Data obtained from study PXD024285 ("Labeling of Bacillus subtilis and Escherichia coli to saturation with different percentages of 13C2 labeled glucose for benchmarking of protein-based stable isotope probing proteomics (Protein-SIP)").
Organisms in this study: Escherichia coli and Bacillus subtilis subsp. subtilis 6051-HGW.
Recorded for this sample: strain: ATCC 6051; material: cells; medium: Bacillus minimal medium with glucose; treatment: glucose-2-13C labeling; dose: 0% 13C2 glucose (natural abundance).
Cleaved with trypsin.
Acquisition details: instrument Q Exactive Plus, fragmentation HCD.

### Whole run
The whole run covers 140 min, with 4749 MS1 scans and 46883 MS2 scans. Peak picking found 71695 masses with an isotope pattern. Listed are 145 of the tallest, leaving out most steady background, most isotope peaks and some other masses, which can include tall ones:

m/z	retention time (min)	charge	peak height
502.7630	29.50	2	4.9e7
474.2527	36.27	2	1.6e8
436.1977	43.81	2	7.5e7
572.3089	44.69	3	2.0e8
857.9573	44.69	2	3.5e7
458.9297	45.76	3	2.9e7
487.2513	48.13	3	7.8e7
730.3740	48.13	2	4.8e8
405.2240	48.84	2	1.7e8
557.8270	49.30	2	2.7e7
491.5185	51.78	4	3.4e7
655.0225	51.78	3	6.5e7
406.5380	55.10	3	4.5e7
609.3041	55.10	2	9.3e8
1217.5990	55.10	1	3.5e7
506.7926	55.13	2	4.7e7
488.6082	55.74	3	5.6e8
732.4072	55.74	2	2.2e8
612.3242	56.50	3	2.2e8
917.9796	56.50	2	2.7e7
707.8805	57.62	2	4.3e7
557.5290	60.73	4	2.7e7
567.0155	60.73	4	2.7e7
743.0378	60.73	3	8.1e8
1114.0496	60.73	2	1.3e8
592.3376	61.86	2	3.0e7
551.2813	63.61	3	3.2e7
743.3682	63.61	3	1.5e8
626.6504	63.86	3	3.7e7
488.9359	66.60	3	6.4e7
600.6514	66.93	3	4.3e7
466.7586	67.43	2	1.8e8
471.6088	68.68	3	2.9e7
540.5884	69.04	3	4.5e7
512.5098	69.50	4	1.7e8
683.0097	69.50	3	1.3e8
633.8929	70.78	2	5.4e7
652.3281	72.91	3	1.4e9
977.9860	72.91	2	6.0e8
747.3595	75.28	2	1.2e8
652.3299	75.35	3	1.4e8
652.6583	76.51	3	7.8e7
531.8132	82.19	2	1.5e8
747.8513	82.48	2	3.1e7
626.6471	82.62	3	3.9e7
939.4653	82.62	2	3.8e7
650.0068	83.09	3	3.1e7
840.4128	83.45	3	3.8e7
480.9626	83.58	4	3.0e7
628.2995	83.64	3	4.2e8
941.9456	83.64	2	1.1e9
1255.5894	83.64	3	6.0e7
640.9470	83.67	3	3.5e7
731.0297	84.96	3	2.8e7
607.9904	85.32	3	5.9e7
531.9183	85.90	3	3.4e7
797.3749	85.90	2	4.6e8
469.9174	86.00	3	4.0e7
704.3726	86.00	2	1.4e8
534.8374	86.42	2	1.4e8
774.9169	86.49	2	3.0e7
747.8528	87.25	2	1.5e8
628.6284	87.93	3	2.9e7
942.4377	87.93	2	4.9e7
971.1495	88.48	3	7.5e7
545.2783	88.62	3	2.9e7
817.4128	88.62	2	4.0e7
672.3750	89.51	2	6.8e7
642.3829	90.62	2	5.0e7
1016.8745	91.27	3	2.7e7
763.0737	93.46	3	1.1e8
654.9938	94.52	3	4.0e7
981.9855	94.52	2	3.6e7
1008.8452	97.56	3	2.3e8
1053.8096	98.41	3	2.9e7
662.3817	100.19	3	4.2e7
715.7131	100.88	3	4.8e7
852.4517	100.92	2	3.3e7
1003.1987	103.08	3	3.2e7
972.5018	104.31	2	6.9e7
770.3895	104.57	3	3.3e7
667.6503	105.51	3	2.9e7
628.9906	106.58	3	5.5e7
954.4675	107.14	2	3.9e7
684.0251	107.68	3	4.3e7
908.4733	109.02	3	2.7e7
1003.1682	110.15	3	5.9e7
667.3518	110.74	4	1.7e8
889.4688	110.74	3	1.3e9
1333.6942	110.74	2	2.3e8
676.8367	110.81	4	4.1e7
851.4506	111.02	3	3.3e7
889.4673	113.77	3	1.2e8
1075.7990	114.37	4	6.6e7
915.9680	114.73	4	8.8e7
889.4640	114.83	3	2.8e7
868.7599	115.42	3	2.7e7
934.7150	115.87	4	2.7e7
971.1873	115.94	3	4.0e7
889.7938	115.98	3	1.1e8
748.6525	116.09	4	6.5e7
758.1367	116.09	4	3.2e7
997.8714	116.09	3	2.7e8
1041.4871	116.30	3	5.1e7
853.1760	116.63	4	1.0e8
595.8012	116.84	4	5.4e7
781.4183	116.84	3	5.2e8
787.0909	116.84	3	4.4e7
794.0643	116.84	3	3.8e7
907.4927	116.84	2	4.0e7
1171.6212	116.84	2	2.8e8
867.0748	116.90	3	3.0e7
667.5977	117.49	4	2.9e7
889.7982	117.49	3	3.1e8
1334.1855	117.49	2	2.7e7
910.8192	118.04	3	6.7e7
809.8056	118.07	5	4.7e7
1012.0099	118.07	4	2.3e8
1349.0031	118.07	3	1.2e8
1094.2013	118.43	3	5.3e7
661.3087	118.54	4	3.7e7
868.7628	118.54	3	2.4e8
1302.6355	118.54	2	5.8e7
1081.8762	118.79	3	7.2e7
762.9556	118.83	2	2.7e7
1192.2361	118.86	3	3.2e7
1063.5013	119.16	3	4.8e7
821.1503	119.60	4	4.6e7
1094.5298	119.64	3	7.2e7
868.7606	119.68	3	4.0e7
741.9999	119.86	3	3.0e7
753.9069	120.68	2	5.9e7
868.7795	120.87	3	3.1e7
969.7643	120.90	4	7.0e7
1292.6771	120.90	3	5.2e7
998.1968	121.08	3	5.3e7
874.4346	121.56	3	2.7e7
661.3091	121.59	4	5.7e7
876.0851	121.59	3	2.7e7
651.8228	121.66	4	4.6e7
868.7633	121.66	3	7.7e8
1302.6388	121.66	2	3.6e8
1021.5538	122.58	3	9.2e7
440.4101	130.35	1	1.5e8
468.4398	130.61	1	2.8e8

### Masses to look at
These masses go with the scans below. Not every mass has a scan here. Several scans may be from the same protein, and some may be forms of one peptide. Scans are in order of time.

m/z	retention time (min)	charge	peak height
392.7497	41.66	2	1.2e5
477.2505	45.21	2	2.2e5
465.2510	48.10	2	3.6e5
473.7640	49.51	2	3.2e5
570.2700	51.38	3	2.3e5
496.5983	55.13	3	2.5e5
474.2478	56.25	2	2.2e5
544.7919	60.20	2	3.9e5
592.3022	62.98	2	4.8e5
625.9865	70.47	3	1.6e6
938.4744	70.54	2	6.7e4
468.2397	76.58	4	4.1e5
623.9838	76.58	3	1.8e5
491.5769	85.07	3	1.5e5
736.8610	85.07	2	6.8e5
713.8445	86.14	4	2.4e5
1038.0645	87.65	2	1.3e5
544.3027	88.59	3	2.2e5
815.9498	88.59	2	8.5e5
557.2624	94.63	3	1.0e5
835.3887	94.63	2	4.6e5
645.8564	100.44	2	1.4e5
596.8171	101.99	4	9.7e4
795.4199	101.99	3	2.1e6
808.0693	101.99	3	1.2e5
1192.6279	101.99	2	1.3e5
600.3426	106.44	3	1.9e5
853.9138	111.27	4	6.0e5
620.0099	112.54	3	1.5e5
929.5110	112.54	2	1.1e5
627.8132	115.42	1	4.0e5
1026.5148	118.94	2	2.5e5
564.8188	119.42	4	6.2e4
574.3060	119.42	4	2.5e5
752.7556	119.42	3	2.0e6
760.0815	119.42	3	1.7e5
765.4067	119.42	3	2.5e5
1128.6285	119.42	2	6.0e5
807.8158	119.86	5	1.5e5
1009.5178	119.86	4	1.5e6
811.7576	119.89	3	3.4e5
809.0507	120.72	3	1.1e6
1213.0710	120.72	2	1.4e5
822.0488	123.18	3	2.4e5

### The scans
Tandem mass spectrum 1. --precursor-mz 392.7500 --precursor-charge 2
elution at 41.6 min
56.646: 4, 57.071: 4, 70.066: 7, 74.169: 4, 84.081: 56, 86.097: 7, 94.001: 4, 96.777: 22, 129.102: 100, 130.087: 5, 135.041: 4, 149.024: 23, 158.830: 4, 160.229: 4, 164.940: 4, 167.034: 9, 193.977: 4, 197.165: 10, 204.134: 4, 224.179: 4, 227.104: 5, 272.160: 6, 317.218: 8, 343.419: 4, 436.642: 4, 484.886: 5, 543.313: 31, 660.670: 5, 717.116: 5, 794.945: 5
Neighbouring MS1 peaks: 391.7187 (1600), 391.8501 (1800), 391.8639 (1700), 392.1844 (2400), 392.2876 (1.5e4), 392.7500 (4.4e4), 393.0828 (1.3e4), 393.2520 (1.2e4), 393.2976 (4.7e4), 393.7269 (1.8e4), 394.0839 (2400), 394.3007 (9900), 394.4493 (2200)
Candidate: KLPELGK [90%]
From: Sec-independent protein translocase protein TatAy (tatAy, O05522)
Ions assigned:
y1-H2O 129.102
K-NH3 immonium 84.081
y5 543.313
y3 317.218
L/I immonium 86.097
P immonium 70.066
y5++ 272.160
y1-NH3 130.087
y2 204.134
b2-H2O 224.179

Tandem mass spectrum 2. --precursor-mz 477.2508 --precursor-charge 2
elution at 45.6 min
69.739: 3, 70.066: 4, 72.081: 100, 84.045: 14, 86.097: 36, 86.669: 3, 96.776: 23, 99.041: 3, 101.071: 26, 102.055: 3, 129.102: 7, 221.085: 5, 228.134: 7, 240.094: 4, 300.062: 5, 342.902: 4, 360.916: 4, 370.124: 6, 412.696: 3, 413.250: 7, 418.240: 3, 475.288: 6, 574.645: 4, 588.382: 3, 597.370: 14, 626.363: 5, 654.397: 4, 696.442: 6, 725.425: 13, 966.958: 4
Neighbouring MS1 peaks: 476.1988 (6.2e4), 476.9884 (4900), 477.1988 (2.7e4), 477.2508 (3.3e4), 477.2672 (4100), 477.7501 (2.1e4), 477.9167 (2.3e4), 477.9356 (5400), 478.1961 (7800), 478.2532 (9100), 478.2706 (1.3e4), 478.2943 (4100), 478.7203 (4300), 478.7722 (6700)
Candidate: no peptide assigned

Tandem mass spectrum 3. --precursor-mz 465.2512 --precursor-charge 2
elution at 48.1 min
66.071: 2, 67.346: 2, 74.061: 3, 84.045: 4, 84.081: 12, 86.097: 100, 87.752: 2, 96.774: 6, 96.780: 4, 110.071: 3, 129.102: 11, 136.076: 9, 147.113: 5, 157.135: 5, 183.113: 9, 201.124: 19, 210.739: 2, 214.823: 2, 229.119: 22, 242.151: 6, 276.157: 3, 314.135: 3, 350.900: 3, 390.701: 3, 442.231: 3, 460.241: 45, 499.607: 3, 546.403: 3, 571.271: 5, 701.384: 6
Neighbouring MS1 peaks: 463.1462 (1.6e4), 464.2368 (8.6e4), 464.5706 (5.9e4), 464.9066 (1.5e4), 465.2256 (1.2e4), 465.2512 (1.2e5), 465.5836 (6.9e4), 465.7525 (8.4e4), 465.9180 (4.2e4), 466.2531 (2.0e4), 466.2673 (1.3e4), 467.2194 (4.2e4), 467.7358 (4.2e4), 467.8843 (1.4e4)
Candidate: LDLQPSEK [95%]
From: Tryptophan synthase alpha chain (trpA, P07601)
Ions assigned:
L/I immonium 86.097
y4 460.241
b2 229.119
a2 201.124
K-NH3 immonium 84.081
y1-H2O 129.102
y6 701.384
internal LQ 242.151
y1 147.113
y5-NH3 571.271
E-H2O immonium 84.045
y2 276.157
y4-H2O 442.231
internal PSE 314.135

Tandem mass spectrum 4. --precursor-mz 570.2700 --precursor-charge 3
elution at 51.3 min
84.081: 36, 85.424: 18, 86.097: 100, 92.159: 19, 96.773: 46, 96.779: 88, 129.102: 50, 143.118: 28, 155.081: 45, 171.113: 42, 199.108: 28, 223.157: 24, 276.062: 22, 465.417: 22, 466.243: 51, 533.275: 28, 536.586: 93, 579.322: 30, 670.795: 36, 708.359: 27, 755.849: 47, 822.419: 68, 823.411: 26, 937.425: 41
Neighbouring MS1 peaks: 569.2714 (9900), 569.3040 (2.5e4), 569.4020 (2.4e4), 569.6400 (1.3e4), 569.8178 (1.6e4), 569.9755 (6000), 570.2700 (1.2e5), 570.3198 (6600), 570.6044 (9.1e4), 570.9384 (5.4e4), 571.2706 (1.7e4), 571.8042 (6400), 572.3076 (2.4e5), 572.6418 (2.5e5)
Candidate: TPGIC(cam)DKDGGELYQR [99%]
From: Adenylate kinase (adk, P16304)
Ions assigned:
L/I immonium 86.097
y14+++ 536.586
y7 822.419
y3 466.243
y13++ 755.849
internal PG 155.081
a2 171.113
y8 937.425
K-NH3 immonium 84.081
y11++ 670.795
y4 579.322
b2 199.108
y9++ 533.275
y5 708.359
internal C(cam)D 276.062

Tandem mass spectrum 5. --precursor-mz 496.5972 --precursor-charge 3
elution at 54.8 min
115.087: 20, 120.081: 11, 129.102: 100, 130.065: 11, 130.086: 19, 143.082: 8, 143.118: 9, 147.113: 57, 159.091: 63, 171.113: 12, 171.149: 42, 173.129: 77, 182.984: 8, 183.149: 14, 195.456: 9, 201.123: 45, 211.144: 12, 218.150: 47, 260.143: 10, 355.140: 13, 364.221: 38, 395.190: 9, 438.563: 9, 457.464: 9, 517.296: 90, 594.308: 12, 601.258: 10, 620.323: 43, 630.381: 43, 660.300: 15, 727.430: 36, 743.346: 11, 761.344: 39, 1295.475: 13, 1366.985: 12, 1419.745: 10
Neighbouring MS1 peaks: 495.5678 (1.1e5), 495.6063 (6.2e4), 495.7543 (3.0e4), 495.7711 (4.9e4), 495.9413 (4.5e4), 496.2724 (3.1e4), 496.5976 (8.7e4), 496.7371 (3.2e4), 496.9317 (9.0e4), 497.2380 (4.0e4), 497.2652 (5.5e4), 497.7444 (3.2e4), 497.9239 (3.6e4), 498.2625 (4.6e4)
Candidate: AAMKEETPLGLEAK [99%]
From: Adenylate kinase (adk, P16304)
Ions assigned:
y1-H2O 129.102
y5 517.296
y1 147.113
y2 218.150
y2-NH3 201.123
y6 630.381
b7 761.344
y7++ 364.221
y7 727.430
a2 115.087
y1-NH3 130.086
b6 660.300
internal PL-CO 183.149
internal LG 171.113
internal PL 211.144
b7-H2O 743.346
internal MK 260.143
internal LG-CO 143.118
b2 143.082

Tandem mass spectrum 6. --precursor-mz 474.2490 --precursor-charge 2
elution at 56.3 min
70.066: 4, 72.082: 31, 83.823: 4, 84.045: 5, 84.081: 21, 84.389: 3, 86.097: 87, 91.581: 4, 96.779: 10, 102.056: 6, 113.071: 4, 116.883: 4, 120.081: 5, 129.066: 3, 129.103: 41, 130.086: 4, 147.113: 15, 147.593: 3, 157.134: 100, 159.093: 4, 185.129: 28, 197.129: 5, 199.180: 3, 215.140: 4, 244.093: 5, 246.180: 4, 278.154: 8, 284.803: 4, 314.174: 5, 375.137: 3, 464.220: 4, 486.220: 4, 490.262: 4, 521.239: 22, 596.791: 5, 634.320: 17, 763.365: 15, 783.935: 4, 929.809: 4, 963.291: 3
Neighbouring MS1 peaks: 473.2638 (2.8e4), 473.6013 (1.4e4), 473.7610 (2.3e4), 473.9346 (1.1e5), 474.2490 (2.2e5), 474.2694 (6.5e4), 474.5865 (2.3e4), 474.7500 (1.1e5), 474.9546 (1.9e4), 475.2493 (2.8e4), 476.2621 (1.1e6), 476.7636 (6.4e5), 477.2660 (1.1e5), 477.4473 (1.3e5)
Candidate: AIELGGEMK [99%]
From: Tryptophan synthase alpha chain (trpA, P07601)
Ions assigned:
a2 157.134
L/I immonium 86.097
y1-H2O 129.103
b2 185.129
y5 521.239
K-NH3 immonium 84.081
y6 634.320
y1 147.113
y7 763.365
y2 278.154
E immonium 102.056
b3 314.174
internal GGE 244.093
E-H2O immonium 84.045
y1-NH3 130.086
y4 464.220
internal GGEM 375.137

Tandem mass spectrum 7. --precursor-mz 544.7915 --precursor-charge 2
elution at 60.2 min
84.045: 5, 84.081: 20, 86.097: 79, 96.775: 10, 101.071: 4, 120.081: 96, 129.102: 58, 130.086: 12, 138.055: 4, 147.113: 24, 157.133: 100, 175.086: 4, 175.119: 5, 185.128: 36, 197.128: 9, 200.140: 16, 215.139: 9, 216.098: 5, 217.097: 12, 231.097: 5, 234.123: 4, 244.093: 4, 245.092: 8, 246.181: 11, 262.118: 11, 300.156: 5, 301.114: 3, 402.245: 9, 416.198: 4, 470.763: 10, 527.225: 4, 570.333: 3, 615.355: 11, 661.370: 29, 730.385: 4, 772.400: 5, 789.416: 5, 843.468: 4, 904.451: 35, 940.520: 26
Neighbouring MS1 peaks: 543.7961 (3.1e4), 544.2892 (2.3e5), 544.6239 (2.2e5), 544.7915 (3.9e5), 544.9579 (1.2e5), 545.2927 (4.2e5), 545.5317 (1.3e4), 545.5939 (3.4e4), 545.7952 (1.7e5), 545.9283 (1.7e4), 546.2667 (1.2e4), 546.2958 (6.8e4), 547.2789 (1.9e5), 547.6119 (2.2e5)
Candidate: ALDQGMNIVK [99%]
From: Tryptophan synthase alpha chain (trpA, P07601)
Ions assigned:
a2 157.133
L/I immonium 86.097
y1-H2O 129.102
b2 185.128
y8 904.451
y6 661.370
y1 147.113
K-NH3 immonium 84.081
y1-NH3 130.086
y2 246.181
b3 300.156
Q-NH3 immonium 84.045
y7 789.416
internal DQ-CO 216.098
y7-NH3 772.400
Q immonium 101.071
internal DQ 244.093
internal GMNI 416.198
internal DQG 301.114
Probable second peptide in the scan: FNTEAKPLDNVNIR [z=3] - y1 175.119, b2 262.118, y3 402.245, y5 615.355, y6 730.385, y7 843.468, y8 940.520

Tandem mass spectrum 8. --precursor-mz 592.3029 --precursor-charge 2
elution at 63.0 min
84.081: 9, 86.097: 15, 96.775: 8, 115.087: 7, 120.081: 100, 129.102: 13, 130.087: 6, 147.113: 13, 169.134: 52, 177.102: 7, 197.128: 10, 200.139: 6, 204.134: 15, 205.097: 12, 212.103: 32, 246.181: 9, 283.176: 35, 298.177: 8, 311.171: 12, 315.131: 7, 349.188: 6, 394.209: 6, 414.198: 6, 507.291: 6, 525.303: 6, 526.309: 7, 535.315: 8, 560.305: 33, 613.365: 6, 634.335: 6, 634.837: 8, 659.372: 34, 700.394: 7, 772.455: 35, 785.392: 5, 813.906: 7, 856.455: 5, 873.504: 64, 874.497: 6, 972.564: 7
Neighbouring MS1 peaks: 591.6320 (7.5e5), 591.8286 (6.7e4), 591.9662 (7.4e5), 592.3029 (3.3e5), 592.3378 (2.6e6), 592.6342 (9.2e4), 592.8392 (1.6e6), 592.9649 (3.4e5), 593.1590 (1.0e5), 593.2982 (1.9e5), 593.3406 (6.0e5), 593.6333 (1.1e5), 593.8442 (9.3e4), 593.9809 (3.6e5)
Candidate: KPSVDYFEAK [45%]
From: Uncharacterized protein (ECs_2992, A0A0H3JGW6, Escherichia coli), if the peptide is right
Ions assigned:
F immonium 120.081
y1-H2O 129.102
y1 147.113
K-NH3 immonium 84.081
y1-NH3 130.087
y2-H2O 200.139
Probable second peptide in the scan: GGPVTLVGQEVK [z=2] - b3 212.103, y2 246.181, b4 311.171, b6 525.303, y5 560.305, y6 659.372, y7 772.455, y8 873.504

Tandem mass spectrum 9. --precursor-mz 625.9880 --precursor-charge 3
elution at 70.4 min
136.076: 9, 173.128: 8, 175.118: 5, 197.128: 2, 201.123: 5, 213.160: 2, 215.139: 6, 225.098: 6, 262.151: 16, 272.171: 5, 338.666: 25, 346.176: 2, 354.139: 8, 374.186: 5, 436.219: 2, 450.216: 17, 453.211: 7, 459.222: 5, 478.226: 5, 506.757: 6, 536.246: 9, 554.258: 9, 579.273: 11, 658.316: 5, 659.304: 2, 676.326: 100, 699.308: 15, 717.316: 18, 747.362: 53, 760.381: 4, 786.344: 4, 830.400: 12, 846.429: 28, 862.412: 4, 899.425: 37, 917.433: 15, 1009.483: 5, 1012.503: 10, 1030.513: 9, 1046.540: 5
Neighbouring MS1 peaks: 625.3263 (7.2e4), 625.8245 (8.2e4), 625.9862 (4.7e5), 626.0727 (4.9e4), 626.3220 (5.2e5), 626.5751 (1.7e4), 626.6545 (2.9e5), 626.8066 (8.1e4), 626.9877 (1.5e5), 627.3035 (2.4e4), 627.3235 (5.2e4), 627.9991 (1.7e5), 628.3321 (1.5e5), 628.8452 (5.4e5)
Candidate: SHEVTYISLVAPTSESR [99%]
From: Tryptophan synthase alpha chain (trpA, P07601)
Ions assigned:
y6 676.326
y7 747.362
b8-H2O 899.425
y8 846.429
y6++ 338.666
b6 717.316
b8-H2O++ 450.216
y2 262.151
b8 917.433
b6-H2O 699.308
b7 830.400
y5 579.273
b9-H2O 1012.503
Y immonium 136.076
b5-H2O 536.246
b5 554.258
b9 1030.513
b3 354.139
internal VT-CO 173.128
b4 453.211
b9-H2O++ 506.757
b2 225.098
y10 1046.540
b8++ 459.222
internal VT 201.123
y4 478.226
y7++ 374.186
y1 175.118
y6-H2O 658.316
internal LV 213.160
y6-NH3 659.304

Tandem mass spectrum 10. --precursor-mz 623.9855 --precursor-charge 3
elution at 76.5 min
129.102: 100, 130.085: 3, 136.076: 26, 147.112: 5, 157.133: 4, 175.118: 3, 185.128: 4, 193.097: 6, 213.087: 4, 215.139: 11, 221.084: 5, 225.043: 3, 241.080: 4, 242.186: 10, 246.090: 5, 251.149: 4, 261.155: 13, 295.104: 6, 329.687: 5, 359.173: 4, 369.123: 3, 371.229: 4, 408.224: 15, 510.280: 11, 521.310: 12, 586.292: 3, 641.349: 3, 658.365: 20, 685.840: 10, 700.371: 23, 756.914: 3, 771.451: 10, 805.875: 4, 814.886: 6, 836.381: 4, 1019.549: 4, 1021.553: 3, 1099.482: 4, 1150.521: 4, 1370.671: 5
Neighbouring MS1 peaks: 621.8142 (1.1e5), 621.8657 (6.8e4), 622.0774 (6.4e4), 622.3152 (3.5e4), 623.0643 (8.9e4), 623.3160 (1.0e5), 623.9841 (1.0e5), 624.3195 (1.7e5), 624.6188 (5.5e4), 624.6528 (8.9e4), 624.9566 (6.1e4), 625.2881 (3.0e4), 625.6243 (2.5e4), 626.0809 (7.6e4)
Candidate: LKEEGYESYLHLFNK [99%]
From: Peptide methionine sulfoxide reductase MsrB (msrB, P54155)
Ions assigned:
y1-H2O 129.102
Y immonium 136.076
y5 658.365
y3 408.224
y2 261.155
y4 521.310
y6 771.451
b2 242.186
y11++ 685.840
y13++ 814.886
y1 147.112
y5++ 329.687
y11 1370.671
internal LH 251.149
b3 371.229
b9 1099.482
y13-H2O++ 805.875
y8 1021.553
y5-NH3 641.349
y14+++ 586.292
y1-NH3 130.085

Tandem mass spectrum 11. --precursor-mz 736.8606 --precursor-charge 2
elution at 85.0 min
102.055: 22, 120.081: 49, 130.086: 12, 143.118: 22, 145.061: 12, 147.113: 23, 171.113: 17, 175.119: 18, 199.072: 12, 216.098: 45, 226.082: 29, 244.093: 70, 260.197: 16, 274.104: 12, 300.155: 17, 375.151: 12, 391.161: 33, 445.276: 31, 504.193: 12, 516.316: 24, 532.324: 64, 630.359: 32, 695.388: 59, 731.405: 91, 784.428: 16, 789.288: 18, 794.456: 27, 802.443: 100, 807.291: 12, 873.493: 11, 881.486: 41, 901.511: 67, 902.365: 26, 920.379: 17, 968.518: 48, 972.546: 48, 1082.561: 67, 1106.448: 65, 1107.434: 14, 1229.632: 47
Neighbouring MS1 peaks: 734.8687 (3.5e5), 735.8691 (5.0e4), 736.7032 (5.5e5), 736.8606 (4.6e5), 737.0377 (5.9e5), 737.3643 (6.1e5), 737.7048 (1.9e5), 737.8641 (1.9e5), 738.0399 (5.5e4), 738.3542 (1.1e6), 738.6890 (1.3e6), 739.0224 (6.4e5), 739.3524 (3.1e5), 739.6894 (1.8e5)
Candidate: NEFNSSVYPFIR [99%]
From: Tryptophan synthase alpha chain (trpA, P07601)
Ions assigned:
b2 244.093
y9 1082.561
y4 532.324
y5 695.388
F immonium 120.081
y8 968.518
y10 1229.632
a2 216.098
y7 881.486
b3 391.161
b2-H2O 226.082
y6 794.456
E immonium 102.055
y1 175.119

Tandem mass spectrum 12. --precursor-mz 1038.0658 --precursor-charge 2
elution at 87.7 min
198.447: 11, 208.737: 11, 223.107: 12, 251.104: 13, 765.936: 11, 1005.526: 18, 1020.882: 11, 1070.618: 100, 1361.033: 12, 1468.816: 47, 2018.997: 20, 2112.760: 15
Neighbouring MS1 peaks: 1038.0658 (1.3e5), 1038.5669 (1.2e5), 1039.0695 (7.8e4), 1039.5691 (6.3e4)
Candidate: SYIDKGELVPDEVTIGIVK [60%]
From: Adenylate kinase (adk, P16304), if the peptide is right
Ions assigned:
y10 1070.618
y14 1468.816
b9 1005.526
b2 251.104
a2 223.107

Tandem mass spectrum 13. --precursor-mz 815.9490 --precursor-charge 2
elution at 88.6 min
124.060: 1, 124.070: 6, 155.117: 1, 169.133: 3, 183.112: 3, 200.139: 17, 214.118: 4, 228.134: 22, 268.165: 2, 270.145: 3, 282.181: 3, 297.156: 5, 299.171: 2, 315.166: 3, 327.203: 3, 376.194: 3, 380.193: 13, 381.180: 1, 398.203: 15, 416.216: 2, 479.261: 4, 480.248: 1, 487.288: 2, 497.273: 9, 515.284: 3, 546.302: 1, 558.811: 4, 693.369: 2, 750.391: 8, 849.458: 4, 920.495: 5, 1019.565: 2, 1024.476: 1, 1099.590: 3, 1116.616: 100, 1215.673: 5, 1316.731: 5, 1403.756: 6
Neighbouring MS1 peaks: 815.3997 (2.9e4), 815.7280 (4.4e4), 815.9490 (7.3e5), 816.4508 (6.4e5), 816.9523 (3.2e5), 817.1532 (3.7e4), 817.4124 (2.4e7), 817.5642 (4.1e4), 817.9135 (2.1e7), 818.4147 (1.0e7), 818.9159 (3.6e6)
Candidate: NLSTVPVAVGFGISNR [99%]
From: Tryptophan synthase alpha chain (trpA, P07601)
Ions assigned:
y11 1116.616
b2 228.134
a2 200.139
b4-H2O 398.203
b5-H2O 497.273
y7 750.391
y14 1403.756
b3-H2O 297.156
y13 1316.731
y12 1215.673
y9 920.495
y8 849.458
y11++ 558.811
internal VAVG 327.203
y11-NH3 1099.590
y3 376.194
b3 315.166
b5 515.284
b4 416.216
a5 487.288
y6 693.369
y10 1019.565
internal PVA 268.165
y5 546.302

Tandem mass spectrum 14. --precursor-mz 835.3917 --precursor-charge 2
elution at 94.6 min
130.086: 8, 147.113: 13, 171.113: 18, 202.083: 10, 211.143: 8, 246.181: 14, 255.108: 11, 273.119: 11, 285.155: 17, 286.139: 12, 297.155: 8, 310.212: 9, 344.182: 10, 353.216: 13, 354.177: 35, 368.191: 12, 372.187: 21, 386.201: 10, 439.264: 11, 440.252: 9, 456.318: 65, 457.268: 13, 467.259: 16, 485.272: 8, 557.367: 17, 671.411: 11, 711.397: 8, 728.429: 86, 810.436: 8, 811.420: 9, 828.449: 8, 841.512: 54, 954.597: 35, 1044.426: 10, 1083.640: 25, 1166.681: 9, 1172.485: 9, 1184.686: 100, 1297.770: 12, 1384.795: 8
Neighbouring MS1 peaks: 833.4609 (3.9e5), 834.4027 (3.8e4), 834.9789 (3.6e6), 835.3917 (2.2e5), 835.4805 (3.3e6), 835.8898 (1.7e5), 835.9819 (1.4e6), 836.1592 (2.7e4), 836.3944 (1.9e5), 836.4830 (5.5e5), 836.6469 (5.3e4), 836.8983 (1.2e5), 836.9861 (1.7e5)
Candidate: IGDLVQYFEEDDAR [90%]
From: HTH-type transcriptional regulator MntR (mntR, P54512)
Ions assigned:
b2 171.113
b3 286.139
y8 1044.426
y9 1172.485
Probable second peptide in the scan: VANSITELIGNTPIVK [z=2] - y1 147.113, y2 246.181, b3 285.155, b4 372.187, y4 456.318, b5 485.272, y5 557.367, y6 671.411, y7 728.429, b8 828.449, y8 841.512, y9 954.597, y10 1083.640, y11 1184.686, y12 1297.770

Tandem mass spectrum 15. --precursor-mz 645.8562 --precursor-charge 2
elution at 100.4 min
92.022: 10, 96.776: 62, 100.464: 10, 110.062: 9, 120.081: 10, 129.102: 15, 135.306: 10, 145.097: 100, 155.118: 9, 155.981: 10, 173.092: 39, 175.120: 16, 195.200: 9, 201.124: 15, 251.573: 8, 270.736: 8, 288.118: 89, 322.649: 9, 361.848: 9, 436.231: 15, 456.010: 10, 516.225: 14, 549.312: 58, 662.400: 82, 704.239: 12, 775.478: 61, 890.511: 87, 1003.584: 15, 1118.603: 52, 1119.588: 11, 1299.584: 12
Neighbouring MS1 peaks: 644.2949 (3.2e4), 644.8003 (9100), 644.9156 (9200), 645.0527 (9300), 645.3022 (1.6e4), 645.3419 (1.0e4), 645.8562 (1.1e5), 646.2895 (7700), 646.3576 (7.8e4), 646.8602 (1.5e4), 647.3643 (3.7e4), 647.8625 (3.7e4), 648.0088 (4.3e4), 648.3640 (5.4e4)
Candidate: TADLDILLFNR [99%]
From: 2-amino-4-hydroxy-6-hydroxymethyldihydropteridine pyrophosphokinase (folK, P29252)
Ions assigned:
a2 145.097
b3 288.118
y7 890.511
y5 662.400
y6 775.478
y4 549.312
y9 1118.603
b2 173.092
y1 175.120
y8 1003.584
y3 436.231
b5 516.225
F immonium 120.081

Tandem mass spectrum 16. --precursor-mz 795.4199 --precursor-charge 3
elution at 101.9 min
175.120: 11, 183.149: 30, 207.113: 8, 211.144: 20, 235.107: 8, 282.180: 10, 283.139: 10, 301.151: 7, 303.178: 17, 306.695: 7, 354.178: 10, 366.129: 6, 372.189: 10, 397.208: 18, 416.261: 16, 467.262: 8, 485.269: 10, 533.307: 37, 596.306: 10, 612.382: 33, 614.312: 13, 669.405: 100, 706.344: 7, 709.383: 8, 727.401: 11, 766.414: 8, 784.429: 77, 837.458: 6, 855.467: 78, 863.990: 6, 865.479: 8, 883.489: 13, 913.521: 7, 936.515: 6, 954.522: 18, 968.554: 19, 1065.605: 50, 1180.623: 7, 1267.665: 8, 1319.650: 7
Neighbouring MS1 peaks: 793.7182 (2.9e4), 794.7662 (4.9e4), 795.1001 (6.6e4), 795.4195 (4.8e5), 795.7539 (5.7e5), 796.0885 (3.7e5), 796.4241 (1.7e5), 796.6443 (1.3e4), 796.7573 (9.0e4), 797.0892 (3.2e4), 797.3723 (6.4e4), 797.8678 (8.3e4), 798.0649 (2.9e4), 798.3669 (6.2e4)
Candidate: AGATALELGVAYSDPLADGPVIQR [99%]
From: Tryptophan synthase alpha chain (trpA, P07601)
Ions assigned:
y6 669.405
y8 855.467
y10 1065.605
y10++ 533.307
y5 612.382
internal PL-CO 183.149
internal PL 211.144
y9 968.554
internal DPLA 397.208
b11 954.522
y2 303.178
y3 416.261
b10 883.489
b7 614.312
y1 175.120
b8 727.401
b5 372.189
b6 485.269
internal PLA 282.180
b7-H2O 596.306
b5-H2O 354.178
b4-H2O 283.139
y12 1267.665
b10-H2O 865.479
b9-H2O 766.414
internal AY-CO 207.113
b6-H2O 467.262
b8-H2O 709.383
internal AY 235.107
y5++ 306.695
b14 1319.650
y11 1180.623
b4 301.151
y8-H2O 837.458
internal YSD 366.129
b11-H2O 936.515

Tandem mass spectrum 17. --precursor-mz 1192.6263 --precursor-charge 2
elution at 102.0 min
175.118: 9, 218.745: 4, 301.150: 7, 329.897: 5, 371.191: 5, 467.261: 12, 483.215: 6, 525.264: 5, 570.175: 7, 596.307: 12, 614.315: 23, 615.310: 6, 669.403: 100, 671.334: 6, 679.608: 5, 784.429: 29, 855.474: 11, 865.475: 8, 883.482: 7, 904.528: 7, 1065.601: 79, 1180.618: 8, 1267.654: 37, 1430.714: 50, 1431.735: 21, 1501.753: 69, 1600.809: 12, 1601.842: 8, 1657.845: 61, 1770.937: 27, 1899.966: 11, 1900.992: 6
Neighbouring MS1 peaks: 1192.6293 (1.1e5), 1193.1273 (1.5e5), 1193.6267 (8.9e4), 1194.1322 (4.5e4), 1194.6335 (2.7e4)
Same neutral mass as scan 16, in a different charge state and at about the same time. Recurring here: scan 16's b7, b10, y1, y6, y8, y10, y11 and y12.
Candidate: AGATALELGVAYSDPLADGPVIQR [99%]
From: Tryptophan synthase alpha chain (trpA, P07601)
Ions assigned:
y6 669.403
y10 1065.601
y14 1501.753
y16 1657.845
y13 1430.714
y12 1267.654
b9 784.429
y17 1770.937
b7 614.315
b17 1600.809
b7-H2O 596.307
b6-H2O 467.261
y18 1899.966
y8 855.474
y1 175.118
b10-H2O 865.475
y11 1180.618
b10 883.482
b4 301.150

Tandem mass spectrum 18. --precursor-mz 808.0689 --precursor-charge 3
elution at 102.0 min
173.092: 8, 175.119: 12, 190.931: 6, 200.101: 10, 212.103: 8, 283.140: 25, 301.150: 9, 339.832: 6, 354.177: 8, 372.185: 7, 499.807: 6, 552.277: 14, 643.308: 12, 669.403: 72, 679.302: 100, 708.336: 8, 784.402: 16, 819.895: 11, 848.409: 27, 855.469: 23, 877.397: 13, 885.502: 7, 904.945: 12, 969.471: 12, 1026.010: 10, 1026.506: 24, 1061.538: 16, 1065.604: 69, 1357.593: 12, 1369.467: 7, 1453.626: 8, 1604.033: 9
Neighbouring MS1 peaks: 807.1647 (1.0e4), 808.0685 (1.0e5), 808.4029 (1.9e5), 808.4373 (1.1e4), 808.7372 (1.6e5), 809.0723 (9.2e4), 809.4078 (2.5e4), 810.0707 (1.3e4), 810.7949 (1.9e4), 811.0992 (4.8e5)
Candidate: AGATALELGVAYSDPLADGPVIQR with a calcium ion in place of two protons (+37.947 Da); the site is not settled [40%]
From: Tryptophan synthase alpha chain (trpA, P07601), if the peptide is right
Ions assigned:
y6 669.403
y10 1065.604
y16++ 848.409
b4-H2O 283.140
y19++ isotope 1026.506
y8 855.469
y20++ 1061.538
b14 1357.593
y1 175.119
y17++ 904.945
y18++ 969.471
y15++ 819.895
y19++ 1026.010
b3 200.101
b4 301.150
internal AT 173.092
b5-H2O 354.177
b5 372.185

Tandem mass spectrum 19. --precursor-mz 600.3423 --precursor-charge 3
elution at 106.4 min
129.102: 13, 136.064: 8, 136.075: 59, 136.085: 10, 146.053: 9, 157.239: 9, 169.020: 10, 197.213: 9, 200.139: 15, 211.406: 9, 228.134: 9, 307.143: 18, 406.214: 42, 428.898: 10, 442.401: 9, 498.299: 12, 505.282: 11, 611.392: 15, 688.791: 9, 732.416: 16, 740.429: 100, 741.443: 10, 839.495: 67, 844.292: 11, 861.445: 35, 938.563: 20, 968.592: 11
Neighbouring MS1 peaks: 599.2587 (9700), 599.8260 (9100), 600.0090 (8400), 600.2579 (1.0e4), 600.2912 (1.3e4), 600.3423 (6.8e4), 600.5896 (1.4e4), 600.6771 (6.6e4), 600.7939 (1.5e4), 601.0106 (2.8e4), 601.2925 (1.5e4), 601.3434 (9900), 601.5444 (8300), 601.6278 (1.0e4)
Candidate: RLEVIEVVENLVVC(cam)K [99%]
From: Type II restriction enzyme BsuMI component YdiR (ydiR, O35025)
Ions assigned:
b6 740.429
b7 839.495
y3 406.214
y7 861.445
b8 938.563
y2 307.143
y6 732.416
b5 611.392
internal NL-CO 200.139
y1-H2O 129.102
b4 498.299
y4 505.282
internal NL 228.134

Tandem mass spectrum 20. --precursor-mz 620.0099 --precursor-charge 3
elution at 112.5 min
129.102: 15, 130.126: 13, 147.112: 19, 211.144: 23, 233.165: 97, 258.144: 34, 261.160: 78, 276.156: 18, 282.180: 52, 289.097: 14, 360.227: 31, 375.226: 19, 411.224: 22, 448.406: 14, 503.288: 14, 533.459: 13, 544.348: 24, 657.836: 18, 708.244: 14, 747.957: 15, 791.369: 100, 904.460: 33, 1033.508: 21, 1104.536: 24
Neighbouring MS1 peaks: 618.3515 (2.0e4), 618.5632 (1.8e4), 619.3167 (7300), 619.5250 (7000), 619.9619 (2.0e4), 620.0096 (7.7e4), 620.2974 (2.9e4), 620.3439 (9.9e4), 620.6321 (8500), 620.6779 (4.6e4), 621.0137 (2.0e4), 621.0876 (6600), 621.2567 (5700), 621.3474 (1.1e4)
Candidate: LFVLAPLAEIC(cam)QQVEK [99%]
From: 2-amino-4-hydroxy-6-hydroxymethyldihydropteridine pyrophosphokinase (folK, P29252)
Ions assigned:
y6 791.369
a2 233.165
b2 261.160
internal LAP 282.180
y2-H2O 258.144
y7 904.460
b3 360.227
b5 544.348
y9 1104.536
internal PL 211.144
internal PLAE 411.224
y8 1033.508
y3 375.226
y1 147.112
y2 276.156
y11++ 657.836
y1-H2O 129.102
internal C(cam)Q 289.097
y4 503.288

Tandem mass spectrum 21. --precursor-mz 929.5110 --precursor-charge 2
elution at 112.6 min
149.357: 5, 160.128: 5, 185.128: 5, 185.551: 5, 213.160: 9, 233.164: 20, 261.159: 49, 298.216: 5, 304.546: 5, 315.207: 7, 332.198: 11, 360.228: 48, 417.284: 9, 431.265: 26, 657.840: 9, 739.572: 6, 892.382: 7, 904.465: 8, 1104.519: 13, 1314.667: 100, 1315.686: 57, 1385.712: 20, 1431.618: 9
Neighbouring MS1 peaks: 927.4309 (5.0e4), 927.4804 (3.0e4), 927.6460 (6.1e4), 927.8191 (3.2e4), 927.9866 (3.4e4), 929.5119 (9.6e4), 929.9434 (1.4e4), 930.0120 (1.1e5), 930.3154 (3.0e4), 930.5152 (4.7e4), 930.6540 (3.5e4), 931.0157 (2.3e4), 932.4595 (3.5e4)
The same neutral mass as scan 20, at another charge and at about the same time. Shared peaks include that scan's b2, b3, y7 and y11++.
Candidate: LFVLAPLAEIC(cam)QQVEK [90%]
From: 2-amino-4-hydroxy-6-hydroxymethyldihydropteridine pyrophosphokinase (folK, P29252)
Ions assigned:
y11 1314.667
b2 261.159
b3 360.228
internal FVLA 431.265
a2 233.164
y12 1385.712
internal VL 213.160
y11++ 657.840
y7 904.465
internal LA 185.128

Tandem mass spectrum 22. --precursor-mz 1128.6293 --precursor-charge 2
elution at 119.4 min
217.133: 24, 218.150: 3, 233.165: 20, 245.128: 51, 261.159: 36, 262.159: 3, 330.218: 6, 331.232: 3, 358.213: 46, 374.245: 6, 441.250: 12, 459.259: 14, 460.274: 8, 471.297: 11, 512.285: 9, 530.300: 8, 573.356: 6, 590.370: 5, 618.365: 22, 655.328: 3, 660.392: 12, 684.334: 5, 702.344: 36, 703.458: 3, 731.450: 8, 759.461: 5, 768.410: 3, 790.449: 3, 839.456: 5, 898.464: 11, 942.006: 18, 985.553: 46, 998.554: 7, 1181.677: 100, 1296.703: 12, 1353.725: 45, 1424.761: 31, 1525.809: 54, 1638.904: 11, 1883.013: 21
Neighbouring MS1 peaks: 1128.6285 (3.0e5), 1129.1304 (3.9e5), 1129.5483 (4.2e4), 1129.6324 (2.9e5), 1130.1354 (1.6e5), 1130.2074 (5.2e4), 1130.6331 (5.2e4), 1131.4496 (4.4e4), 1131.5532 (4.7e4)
Candidate: LFIPFITAGDPVPEVSIELAK [99%]
From: Tryptophan synthase alpha chain (trpA, P07601)
Ions assigned:
y11 1181.677
y15 1525.809
internal PF 245.128
y9 985.553
internal FIP 358.213
y13 1353.725
b2 261.159
y14 1424.761
internal PF-CO 217.133
b5 618.365
y18 1883.013
a2 233.165
y18++ 942.006
internal PFIT 459.259
y12 1296.703
y6 660.392
b4 471.297
y16 1638.904
y4 460.274
b6 731.450
internal PFITA 530.300
y19++ 998.554
y5 573.356
b3 374.245
y7 759.461
a5 590.370
a6 703.458
y2 218.150
internal PEVSIE 655.328
y3 331.232

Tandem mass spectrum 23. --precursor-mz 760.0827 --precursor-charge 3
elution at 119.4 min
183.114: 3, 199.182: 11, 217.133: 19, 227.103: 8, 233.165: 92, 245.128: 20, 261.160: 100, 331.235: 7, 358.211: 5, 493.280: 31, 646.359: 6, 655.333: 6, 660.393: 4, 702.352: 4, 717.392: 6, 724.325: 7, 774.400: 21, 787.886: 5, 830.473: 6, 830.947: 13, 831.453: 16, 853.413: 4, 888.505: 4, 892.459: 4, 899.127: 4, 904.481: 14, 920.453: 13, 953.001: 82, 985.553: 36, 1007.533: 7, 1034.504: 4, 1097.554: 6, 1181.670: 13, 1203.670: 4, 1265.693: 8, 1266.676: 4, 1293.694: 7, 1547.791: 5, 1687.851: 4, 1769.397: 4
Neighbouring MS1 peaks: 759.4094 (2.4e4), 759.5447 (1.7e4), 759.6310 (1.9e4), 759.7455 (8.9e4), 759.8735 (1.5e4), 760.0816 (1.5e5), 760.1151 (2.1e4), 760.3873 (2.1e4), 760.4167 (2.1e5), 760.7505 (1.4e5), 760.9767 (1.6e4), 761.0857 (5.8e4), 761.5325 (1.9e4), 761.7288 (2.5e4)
Relative to scan 22, this peptide measures about 21.98 Da heavier. The peaks in common include that scan's b2, y3, y6, y9 and y11. Moved by the same mass, divided by the ion's charge: that scan's y15 to 1547.791, y18++ to 953.001.
Candidate: LFIPFITAGDPVPEVSIELAK plus a sodium ion in place of a proton (+21.982 Da), site not determined [90%]
From: Tryptophan synthase alpha chain (trpA, P07601)
Ions assigned:
b2 261.160
a2 233.165
y18++ 953.001
y9 985.553
y9++ 493.280
y15++ 774.400
internal PF 245.128
internal PF-CO 217.133
y16++ isotope 831.453
y17++ 904.481
y16++ 830.947
y11 1181.670
internal PE 227.103
a12 1265.693
b12 1293.694
y3 331.235
b10 1097.554
internal PEVSIE 655.333
internal FIP 358.211
y15 1547.791
b16-H2O 1687.851
y6 660.393
y8 888.505

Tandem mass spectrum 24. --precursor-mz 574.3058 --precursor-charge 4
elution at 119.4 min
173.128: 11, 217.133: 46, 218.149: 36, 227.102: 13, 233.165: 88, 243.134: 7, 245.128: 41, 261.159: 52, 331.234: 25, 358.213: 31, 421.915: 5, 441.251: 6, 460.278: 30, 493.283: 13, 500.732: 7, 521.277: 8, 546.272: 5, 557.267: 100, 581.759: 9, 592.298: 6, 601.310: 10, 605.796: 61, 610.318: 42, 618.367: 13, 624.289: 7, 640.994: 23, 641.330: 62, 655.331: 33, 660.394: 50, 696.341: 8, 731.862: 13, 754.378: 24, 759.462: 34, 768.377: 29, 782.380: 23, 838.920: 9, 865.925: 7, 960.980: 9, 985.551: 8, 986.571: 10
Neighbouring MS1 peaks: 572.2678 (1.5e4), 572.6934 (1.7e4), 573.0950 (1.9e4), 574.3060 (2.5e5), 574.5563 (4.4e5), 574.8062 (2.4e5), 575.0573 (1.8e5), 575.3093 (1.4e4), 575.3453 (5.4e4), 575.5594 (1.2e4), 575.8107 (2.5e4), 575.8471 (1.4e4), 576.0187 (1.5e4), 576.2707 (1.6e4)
Relative to scan 22, this peptide measures about 37.95 Da heavier. Recurring here: scan 22's b2, b5, y2, y3, y4, y6, y7 and y9. Moved by the same mass, divided by the ion's charge: scan 22's y18++ to 960.980.
Candidate: LFIPFITAGDPVPEVSIELAK plus a calcium ion in place of two protons (+37.947 Da), site not determined [90%]
From: Tryptophan synthase alpha chain (trpA, P07601)
Ions assigned:
a2 233.165
b2 261.159
y6 660.394
internal PF-CO 217.133
internal PF 245.128
y2 218.149
y7 759.462
internal PEVSIE 655.331
internal FIP 358.213
y4 460.278
y3 331.234
y15++ 782.380
b5 618.367
internal PE 227.102
y9++ 493.283
y14++ 731.862
y18++ 960.980
y16++ 838.920
y9 985.551
y13++ 696.341
internal IE 243.134

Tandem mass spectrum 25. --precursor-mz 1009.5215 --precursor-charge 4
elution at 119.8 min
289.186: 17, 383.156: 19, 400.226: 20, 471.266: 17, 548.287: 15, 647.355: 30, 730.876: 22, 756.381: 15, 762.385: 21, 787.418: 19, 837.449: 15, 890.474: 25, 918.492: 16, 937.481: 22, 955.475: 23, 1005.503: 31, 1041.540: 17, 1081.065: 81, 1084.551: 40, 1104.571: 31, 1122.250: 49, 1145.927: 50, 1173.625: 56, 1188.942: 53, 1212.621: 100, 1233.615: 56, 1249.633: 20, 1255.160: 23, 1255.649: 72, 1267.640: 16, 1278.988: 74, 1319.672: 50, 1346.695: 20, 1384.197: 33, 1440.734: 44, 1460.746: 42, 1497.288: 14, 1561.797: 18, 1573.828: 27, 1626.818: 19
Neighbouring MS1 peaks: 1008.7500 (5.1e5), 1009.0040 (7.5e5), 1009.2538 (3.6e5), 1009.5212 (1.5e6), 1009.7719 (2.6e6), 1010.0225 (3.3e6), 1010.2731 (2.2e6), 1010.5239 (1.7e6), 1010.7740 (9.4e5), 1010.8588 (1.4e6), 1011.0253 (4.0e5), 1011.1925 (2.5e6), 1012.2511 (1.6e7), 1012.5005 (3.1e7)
Candidate: TVAQAEALEEILEEYGKPIDYVINIEVDKDVLMER [99%]
From: Adenylate kinase (adk, P16304)
Ions assigned:
y31+++ 1212.621
y18++ 1081.065
y33+++ 1278.988
y10 1233.615
y20++ 1173.625
y30+++ 1188.942
y29+++ 1145.927
y22++ 1319.672
y28+++ 1122.250
y24++ 1440.734
y12 1460.746
y27+++ 1084.551
y23++ 1384.197
y9 1104.571
y8 1005.503
y5 647.355
y13 1573.828
y7 890.474
y21++ 1255.160
y12++ 730.876
y6 762.385
b4 400.226
y11 1346.695
y13++ 787.418
y26++ 1561.797
y26+++ 1041.540
y15++ 918.492
y4 548.287
y25++ 1497.288

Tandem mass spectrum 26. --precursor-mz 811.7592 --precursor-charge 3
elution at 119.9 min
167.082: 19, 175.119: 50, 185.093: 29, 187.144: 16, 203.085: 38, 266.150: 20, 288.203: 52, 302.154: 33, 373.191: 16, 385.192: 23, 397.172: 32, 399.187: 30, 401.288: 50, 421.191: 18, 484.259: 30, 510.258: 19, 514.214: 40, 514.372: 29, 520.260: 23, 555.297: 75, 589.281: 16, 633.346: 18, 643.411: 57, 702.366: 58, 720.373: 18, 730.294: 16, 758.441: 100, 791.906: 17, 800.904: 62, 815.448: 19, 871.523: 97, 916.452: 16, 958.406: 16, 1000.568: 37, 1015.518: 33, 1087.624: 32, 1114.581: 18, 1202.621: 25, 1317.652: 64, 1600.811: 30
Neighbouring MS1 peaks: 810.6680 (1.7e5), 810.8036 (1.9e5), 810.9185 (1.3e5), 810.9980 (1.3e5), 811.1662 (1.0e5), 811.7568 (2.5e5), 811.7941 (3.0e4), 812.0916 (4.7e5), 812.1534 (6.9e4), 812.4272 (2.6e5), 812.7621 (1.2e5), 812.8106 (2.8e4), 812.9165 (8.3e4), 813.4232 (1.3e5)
Candidate: MAVAFISIPSVDDSELDELIIR [99%]
From: Type II restriction enzyme BsuMI component YdiR (ydiR, O35025)
Ions assigned:
y6 758.441
y7 871.523
y11 1317.652
y14++ 800.904
b7-H2O 702.366
y5 643.411
y2 288.203
y1 175.119
y3 401.288
internal PSVDD 514.214
b2 203.085
y8 1000.568
b3 302.154
y14 1600.811
internal PSVD 399.187
internal PS 185.093
y4 514.372
y10 1202.621
b5 520.260
b8-H2O 815.448
internal PS-H2O 167.082
b6 633.346
b7 720.373
y14-H2O++ 791.906
b4 373.191

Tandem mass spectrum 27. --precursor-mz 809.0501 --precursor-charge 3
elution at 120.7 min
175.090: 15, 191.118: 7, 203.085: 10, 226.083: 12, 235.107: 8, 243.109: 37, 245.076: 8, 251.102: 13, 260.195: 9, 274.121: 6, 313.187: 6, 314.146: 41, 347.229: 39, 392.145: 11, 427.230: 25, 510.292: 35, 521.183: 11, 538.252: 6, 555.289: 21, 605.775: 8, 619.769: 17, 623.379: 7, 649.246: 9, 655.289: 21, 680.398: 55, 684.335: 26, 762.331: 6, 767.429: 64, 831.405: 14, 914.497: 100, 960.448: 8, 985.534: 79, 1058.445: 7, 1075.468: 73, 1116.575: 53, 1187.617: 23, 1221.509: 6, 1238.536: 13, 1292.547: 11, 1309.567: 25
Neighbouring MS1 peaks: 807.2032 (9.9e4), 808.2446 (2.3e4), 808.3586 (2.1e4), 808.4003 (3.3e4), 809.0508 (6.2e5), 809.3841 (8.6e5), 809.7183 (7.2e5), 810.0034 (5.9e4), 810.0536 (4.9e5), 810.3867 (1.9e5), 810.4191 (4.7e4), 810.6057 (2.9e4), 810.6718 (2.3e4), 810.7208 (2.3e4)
Candidate: NQALQEFEDYAMAFSGLYSLK [99%]
From: Tryptophan synthase alpha chain (trpA, P07601)
Ions assigned:
y8 914.497
y9 985.534
b9 1075.468
y7 767.429
y6 680.398
y10 1116.575
b3 314.146
y3 347.229
b2 243.109
y4 510.292
b6 684.335
b4 427.230
b11 1309.567
y11 1187.617
b5 555.289
internal AM-CO 175.090
b7 831.405
b10 1238.536
internal YS 251.102
b2-NH3 226.083
internal FED 392.145
b11-NH3 1292.547
internal AM 203.085
y2 260.195
internal ED 245.076
b8 960.448
internal YA 235.107
b9-NH3 1058.445
y5 623.379
internal AMA 274.121
internal QAL 313.187
b10-NH3 1221.509

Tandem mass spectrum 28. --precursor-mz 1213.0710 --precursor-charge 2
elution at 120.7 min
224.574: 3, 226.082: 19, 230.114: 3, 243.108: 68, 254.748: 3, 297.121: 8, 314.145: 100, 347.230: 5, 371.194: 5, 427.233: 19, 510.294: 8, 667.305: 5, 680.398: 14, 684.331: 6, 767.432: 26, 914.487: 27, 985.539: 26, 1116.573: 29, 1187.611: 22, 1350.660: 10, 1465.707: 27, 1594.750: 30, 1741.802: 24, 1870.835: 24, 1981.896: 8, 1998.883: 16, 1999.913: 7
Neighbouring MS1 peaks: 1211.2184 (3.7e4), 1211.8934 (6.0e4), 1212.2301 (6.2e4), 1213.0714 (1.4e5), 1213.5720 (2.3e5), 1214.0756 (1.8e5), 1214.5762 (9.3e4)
Same neutral mass as scan 27, in a different charge state and at about the same time. Recurring here: that scan's y3, y4, y6, y7, y8, y9, y10 and y11.
Candidate: NQALQEFEDYAMAFSGLYSLK [99%]
From: Tryptophan synthase alpha chain (trpA, P07601)
Ions assigned:
b3 314.145
b2 243.108
y14 1594.750
y10 1116.573
y8 914.487
y13 1465.707
y9 985.539
y7 767.432
y16 1870.835
y15 1741.802
y11 1187.611
b4 427.233
b2-NH3 226.082
y17 1998.883
y6 680.398
y12 1350.660
y17-NH3 1981.896
y4 510.294
b3-NH3 297.121
b6 684.331
b6-NH3 667.305
internal LQE 371.194
y3 347.230

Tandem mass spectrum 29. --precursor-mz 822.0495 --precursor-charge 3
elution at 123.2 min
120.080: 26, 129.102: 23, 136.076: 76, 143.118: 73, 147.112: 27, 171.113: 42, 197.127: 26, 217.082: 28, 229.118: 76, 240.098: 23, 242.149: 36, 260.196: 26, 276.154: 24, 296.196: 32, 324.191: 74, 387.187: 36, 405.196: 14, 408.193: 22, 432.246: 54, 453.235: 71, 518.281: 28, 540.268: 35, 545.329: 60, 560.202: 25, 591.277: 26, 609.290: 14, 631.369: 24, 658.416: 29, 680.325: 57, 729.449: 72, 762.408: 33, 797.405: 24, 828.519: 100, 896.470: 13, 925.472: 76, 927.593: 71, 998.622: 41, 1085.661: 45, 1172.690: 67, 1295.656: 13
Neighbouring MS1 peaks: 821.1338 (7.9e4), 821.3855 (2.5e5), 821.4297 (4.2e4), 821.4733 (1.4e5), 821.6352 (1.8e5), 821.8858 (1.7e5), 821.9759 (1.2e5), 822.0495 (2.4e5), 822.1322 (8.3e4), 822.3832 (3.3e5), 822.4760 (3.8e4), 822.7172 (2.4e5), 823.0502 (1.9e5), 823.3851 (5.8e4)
Candidate: MTTPSMEDYIEQIYMLIEEK [90%]
From: HTH-type transcriptional regulator MntR (mntR, P54512)
Ions assigned:
Y immonium 136.076
y7 925.472
y3-H2O 387.187
y6 762.408
y4 518.281
y1 147.112
internal PSMED 560.202
y2 276.154
y5 631.369
y1-H2O 129.102
internal IYM 408.193
y3 405.196
y10 1295.656

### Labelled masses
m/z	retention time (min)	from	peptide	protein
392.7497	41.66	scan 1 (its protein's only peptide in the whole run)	KLPELGK	tatAy (rests on one peptide)
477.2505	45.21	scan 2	unassigned	-
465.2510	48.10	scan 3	LDLQPSEK	trpA
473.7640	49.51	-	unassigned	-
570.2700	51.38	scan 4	TPGIC(cam)DKDGGELYQR	adk
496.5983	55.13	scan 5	AAMKEETPLGLEAK	adk
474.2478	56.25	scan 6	AIELGGEMK	trpA
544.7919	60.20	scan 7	ALDQGMNIVK	trpA
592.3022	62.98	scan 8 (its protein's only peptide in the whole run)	KPSVDYFEAK (only a guess)	Uncharacterized protein (A0A0H3JGW6), if the peptide is right (rests on one peptide)
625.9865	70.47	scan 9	SHEVTYISLVAPTSESR	trpA
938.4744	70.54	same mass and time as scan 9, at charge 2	SHEVTYISLVAPTSESR	trpA
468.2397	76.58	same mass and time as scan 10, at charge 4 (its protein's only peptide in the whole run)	LKEEGYESYLHLFNK	msrB (rests on one peptide)
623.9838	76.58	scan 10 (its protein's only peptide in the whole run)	LKEEGYESYLHLFNK	msrB (rests on one peptide)
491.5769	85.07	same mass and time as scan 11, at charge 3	NEFNSSVYPFIR	trpA
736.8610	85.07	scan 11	NEFNSSVYPFIR	trpA
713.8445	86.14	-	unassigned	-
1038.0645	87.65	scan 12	SYIDKGELVPDEVTIGIVK (uncertain)	adk, if the peptide is right
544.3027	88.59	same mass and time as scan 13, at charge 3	NLSTVPVAVGFGISNR	trpA
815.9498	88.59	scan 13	NLSTVPVAVGFGISNR	trpA
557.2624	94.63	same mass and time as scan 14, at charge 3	IGDLVQYFEEDDAR	mntR
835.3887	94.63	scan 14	IGDLVQYFEEDDAR	mntR
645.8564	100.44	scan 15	TADLDILLFNR	folK
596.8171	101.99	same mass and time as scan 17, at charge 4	AGATALELGVAYSDPLADGPVIQR	trpA
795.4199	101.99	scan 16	AGATALELGVAYSDPLADGPVIQR	trpA
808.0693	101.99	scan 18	AGATALELGVAYSDPLADGPVIQR + a calcium ion in place of two protons (+37.947 Da) (site open) (only a guess)	trpA, if the peptide is right
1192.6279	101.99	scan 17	AGATALELGVAYSDPLADGPVIQR	trpA
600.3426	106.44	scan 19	RLEVIEVVENLVVC(cam)K	ydiR
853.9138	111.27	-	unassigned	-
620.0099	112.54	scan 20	LFVLAPLAEIC(cam)QQVEK	folK
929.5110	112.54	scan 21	LFVLAPLAEIC(cam)QQVEK	folK
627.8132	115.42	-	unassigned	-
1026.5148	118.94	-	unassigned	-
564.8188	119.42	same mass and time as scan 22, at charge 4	LFIPFITAGDPVPEVSIELAK	trpA
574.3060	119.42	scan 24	LFIPFITAGDPVPEVSIELAK with a calcium ion in place of two protons (+37.947 Da) (unlocalised)	trpA
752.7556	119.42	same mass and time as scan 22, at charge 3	LFIPFITAGDPVPEVSIELAK	trpA
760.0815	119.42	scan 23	LFIPFITAGDPVPEVSIELAK, carrying a sodium ion in place of a proton (+21.982 Da) at an undetermined site	trpA
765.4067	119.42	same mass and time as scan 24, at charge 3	LFIPFITAGDPVPEVSIELAK and a calcium ion in place of two protons (+37.947 Da), position not fixed by the fragments	trpA
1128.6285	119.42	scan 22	LFIPFITAGDPVPEVSIELAK	trpA
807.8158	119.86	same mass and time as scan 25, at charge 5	TVAQAEALEEILEEYGKPIDYVINIEVDKDVLMER	adk
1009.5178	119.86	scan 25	TVAQAEALEEILEEYGKPIDYVINIEVDKDVLMER	adk
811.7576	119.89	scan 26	MAVAFISIPSVDDSELDELIIR	ydiR
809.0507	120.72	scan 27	NQALQEFEDYAMAFSGLYSLK	trpA
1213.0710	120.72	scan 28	NQALQEFEDYAMAFSGLYSLK	trpA
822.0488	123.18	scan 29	MTTPSMEDYIEQIYMLIEEK	mntR

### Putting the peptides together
- Scans 3, 6, 7, 9, 11, 13, 16, 17, 22, 23, 24, 27 and 28: 9 peptides of Tryptophan synthase alpha chain (trpA, P07601). These scans cover residues 4-32, 37-60, 65-83, 139-155, 180-191, 195-210 and 247-267 of its 267 residues. Scan 18 may belong here too.
- Scans 4, 5 and 25: 3 peptides of Adenylate kinase (adk, P16304). These scans cover residues 37-50, 89-123 and 146-160 of its 217 residues. Scan 12 may belong here too.
- Scans 14 and 29: 2 peptides of HTH-type transcriptional regulator MntR (mntR, P54512). These scans cover residues 1-20 and 113-126 of its 142 residues.
- Scans 15, 20 and 21: 2 peptides of 2-amino-4-hydroxy-6-hydroxymethyldihydropteridine pyrophosphokinase (folK, P29252). These scans cover residues 94-104 and 123-138 of its 167 residues.
- Scans 19 and 26: 2 peptides of Type II restriction enzyme BsuMI component YdiR (ydiR, O35025). These scans cover residues 76-97 and 234-248 of its 313 residues.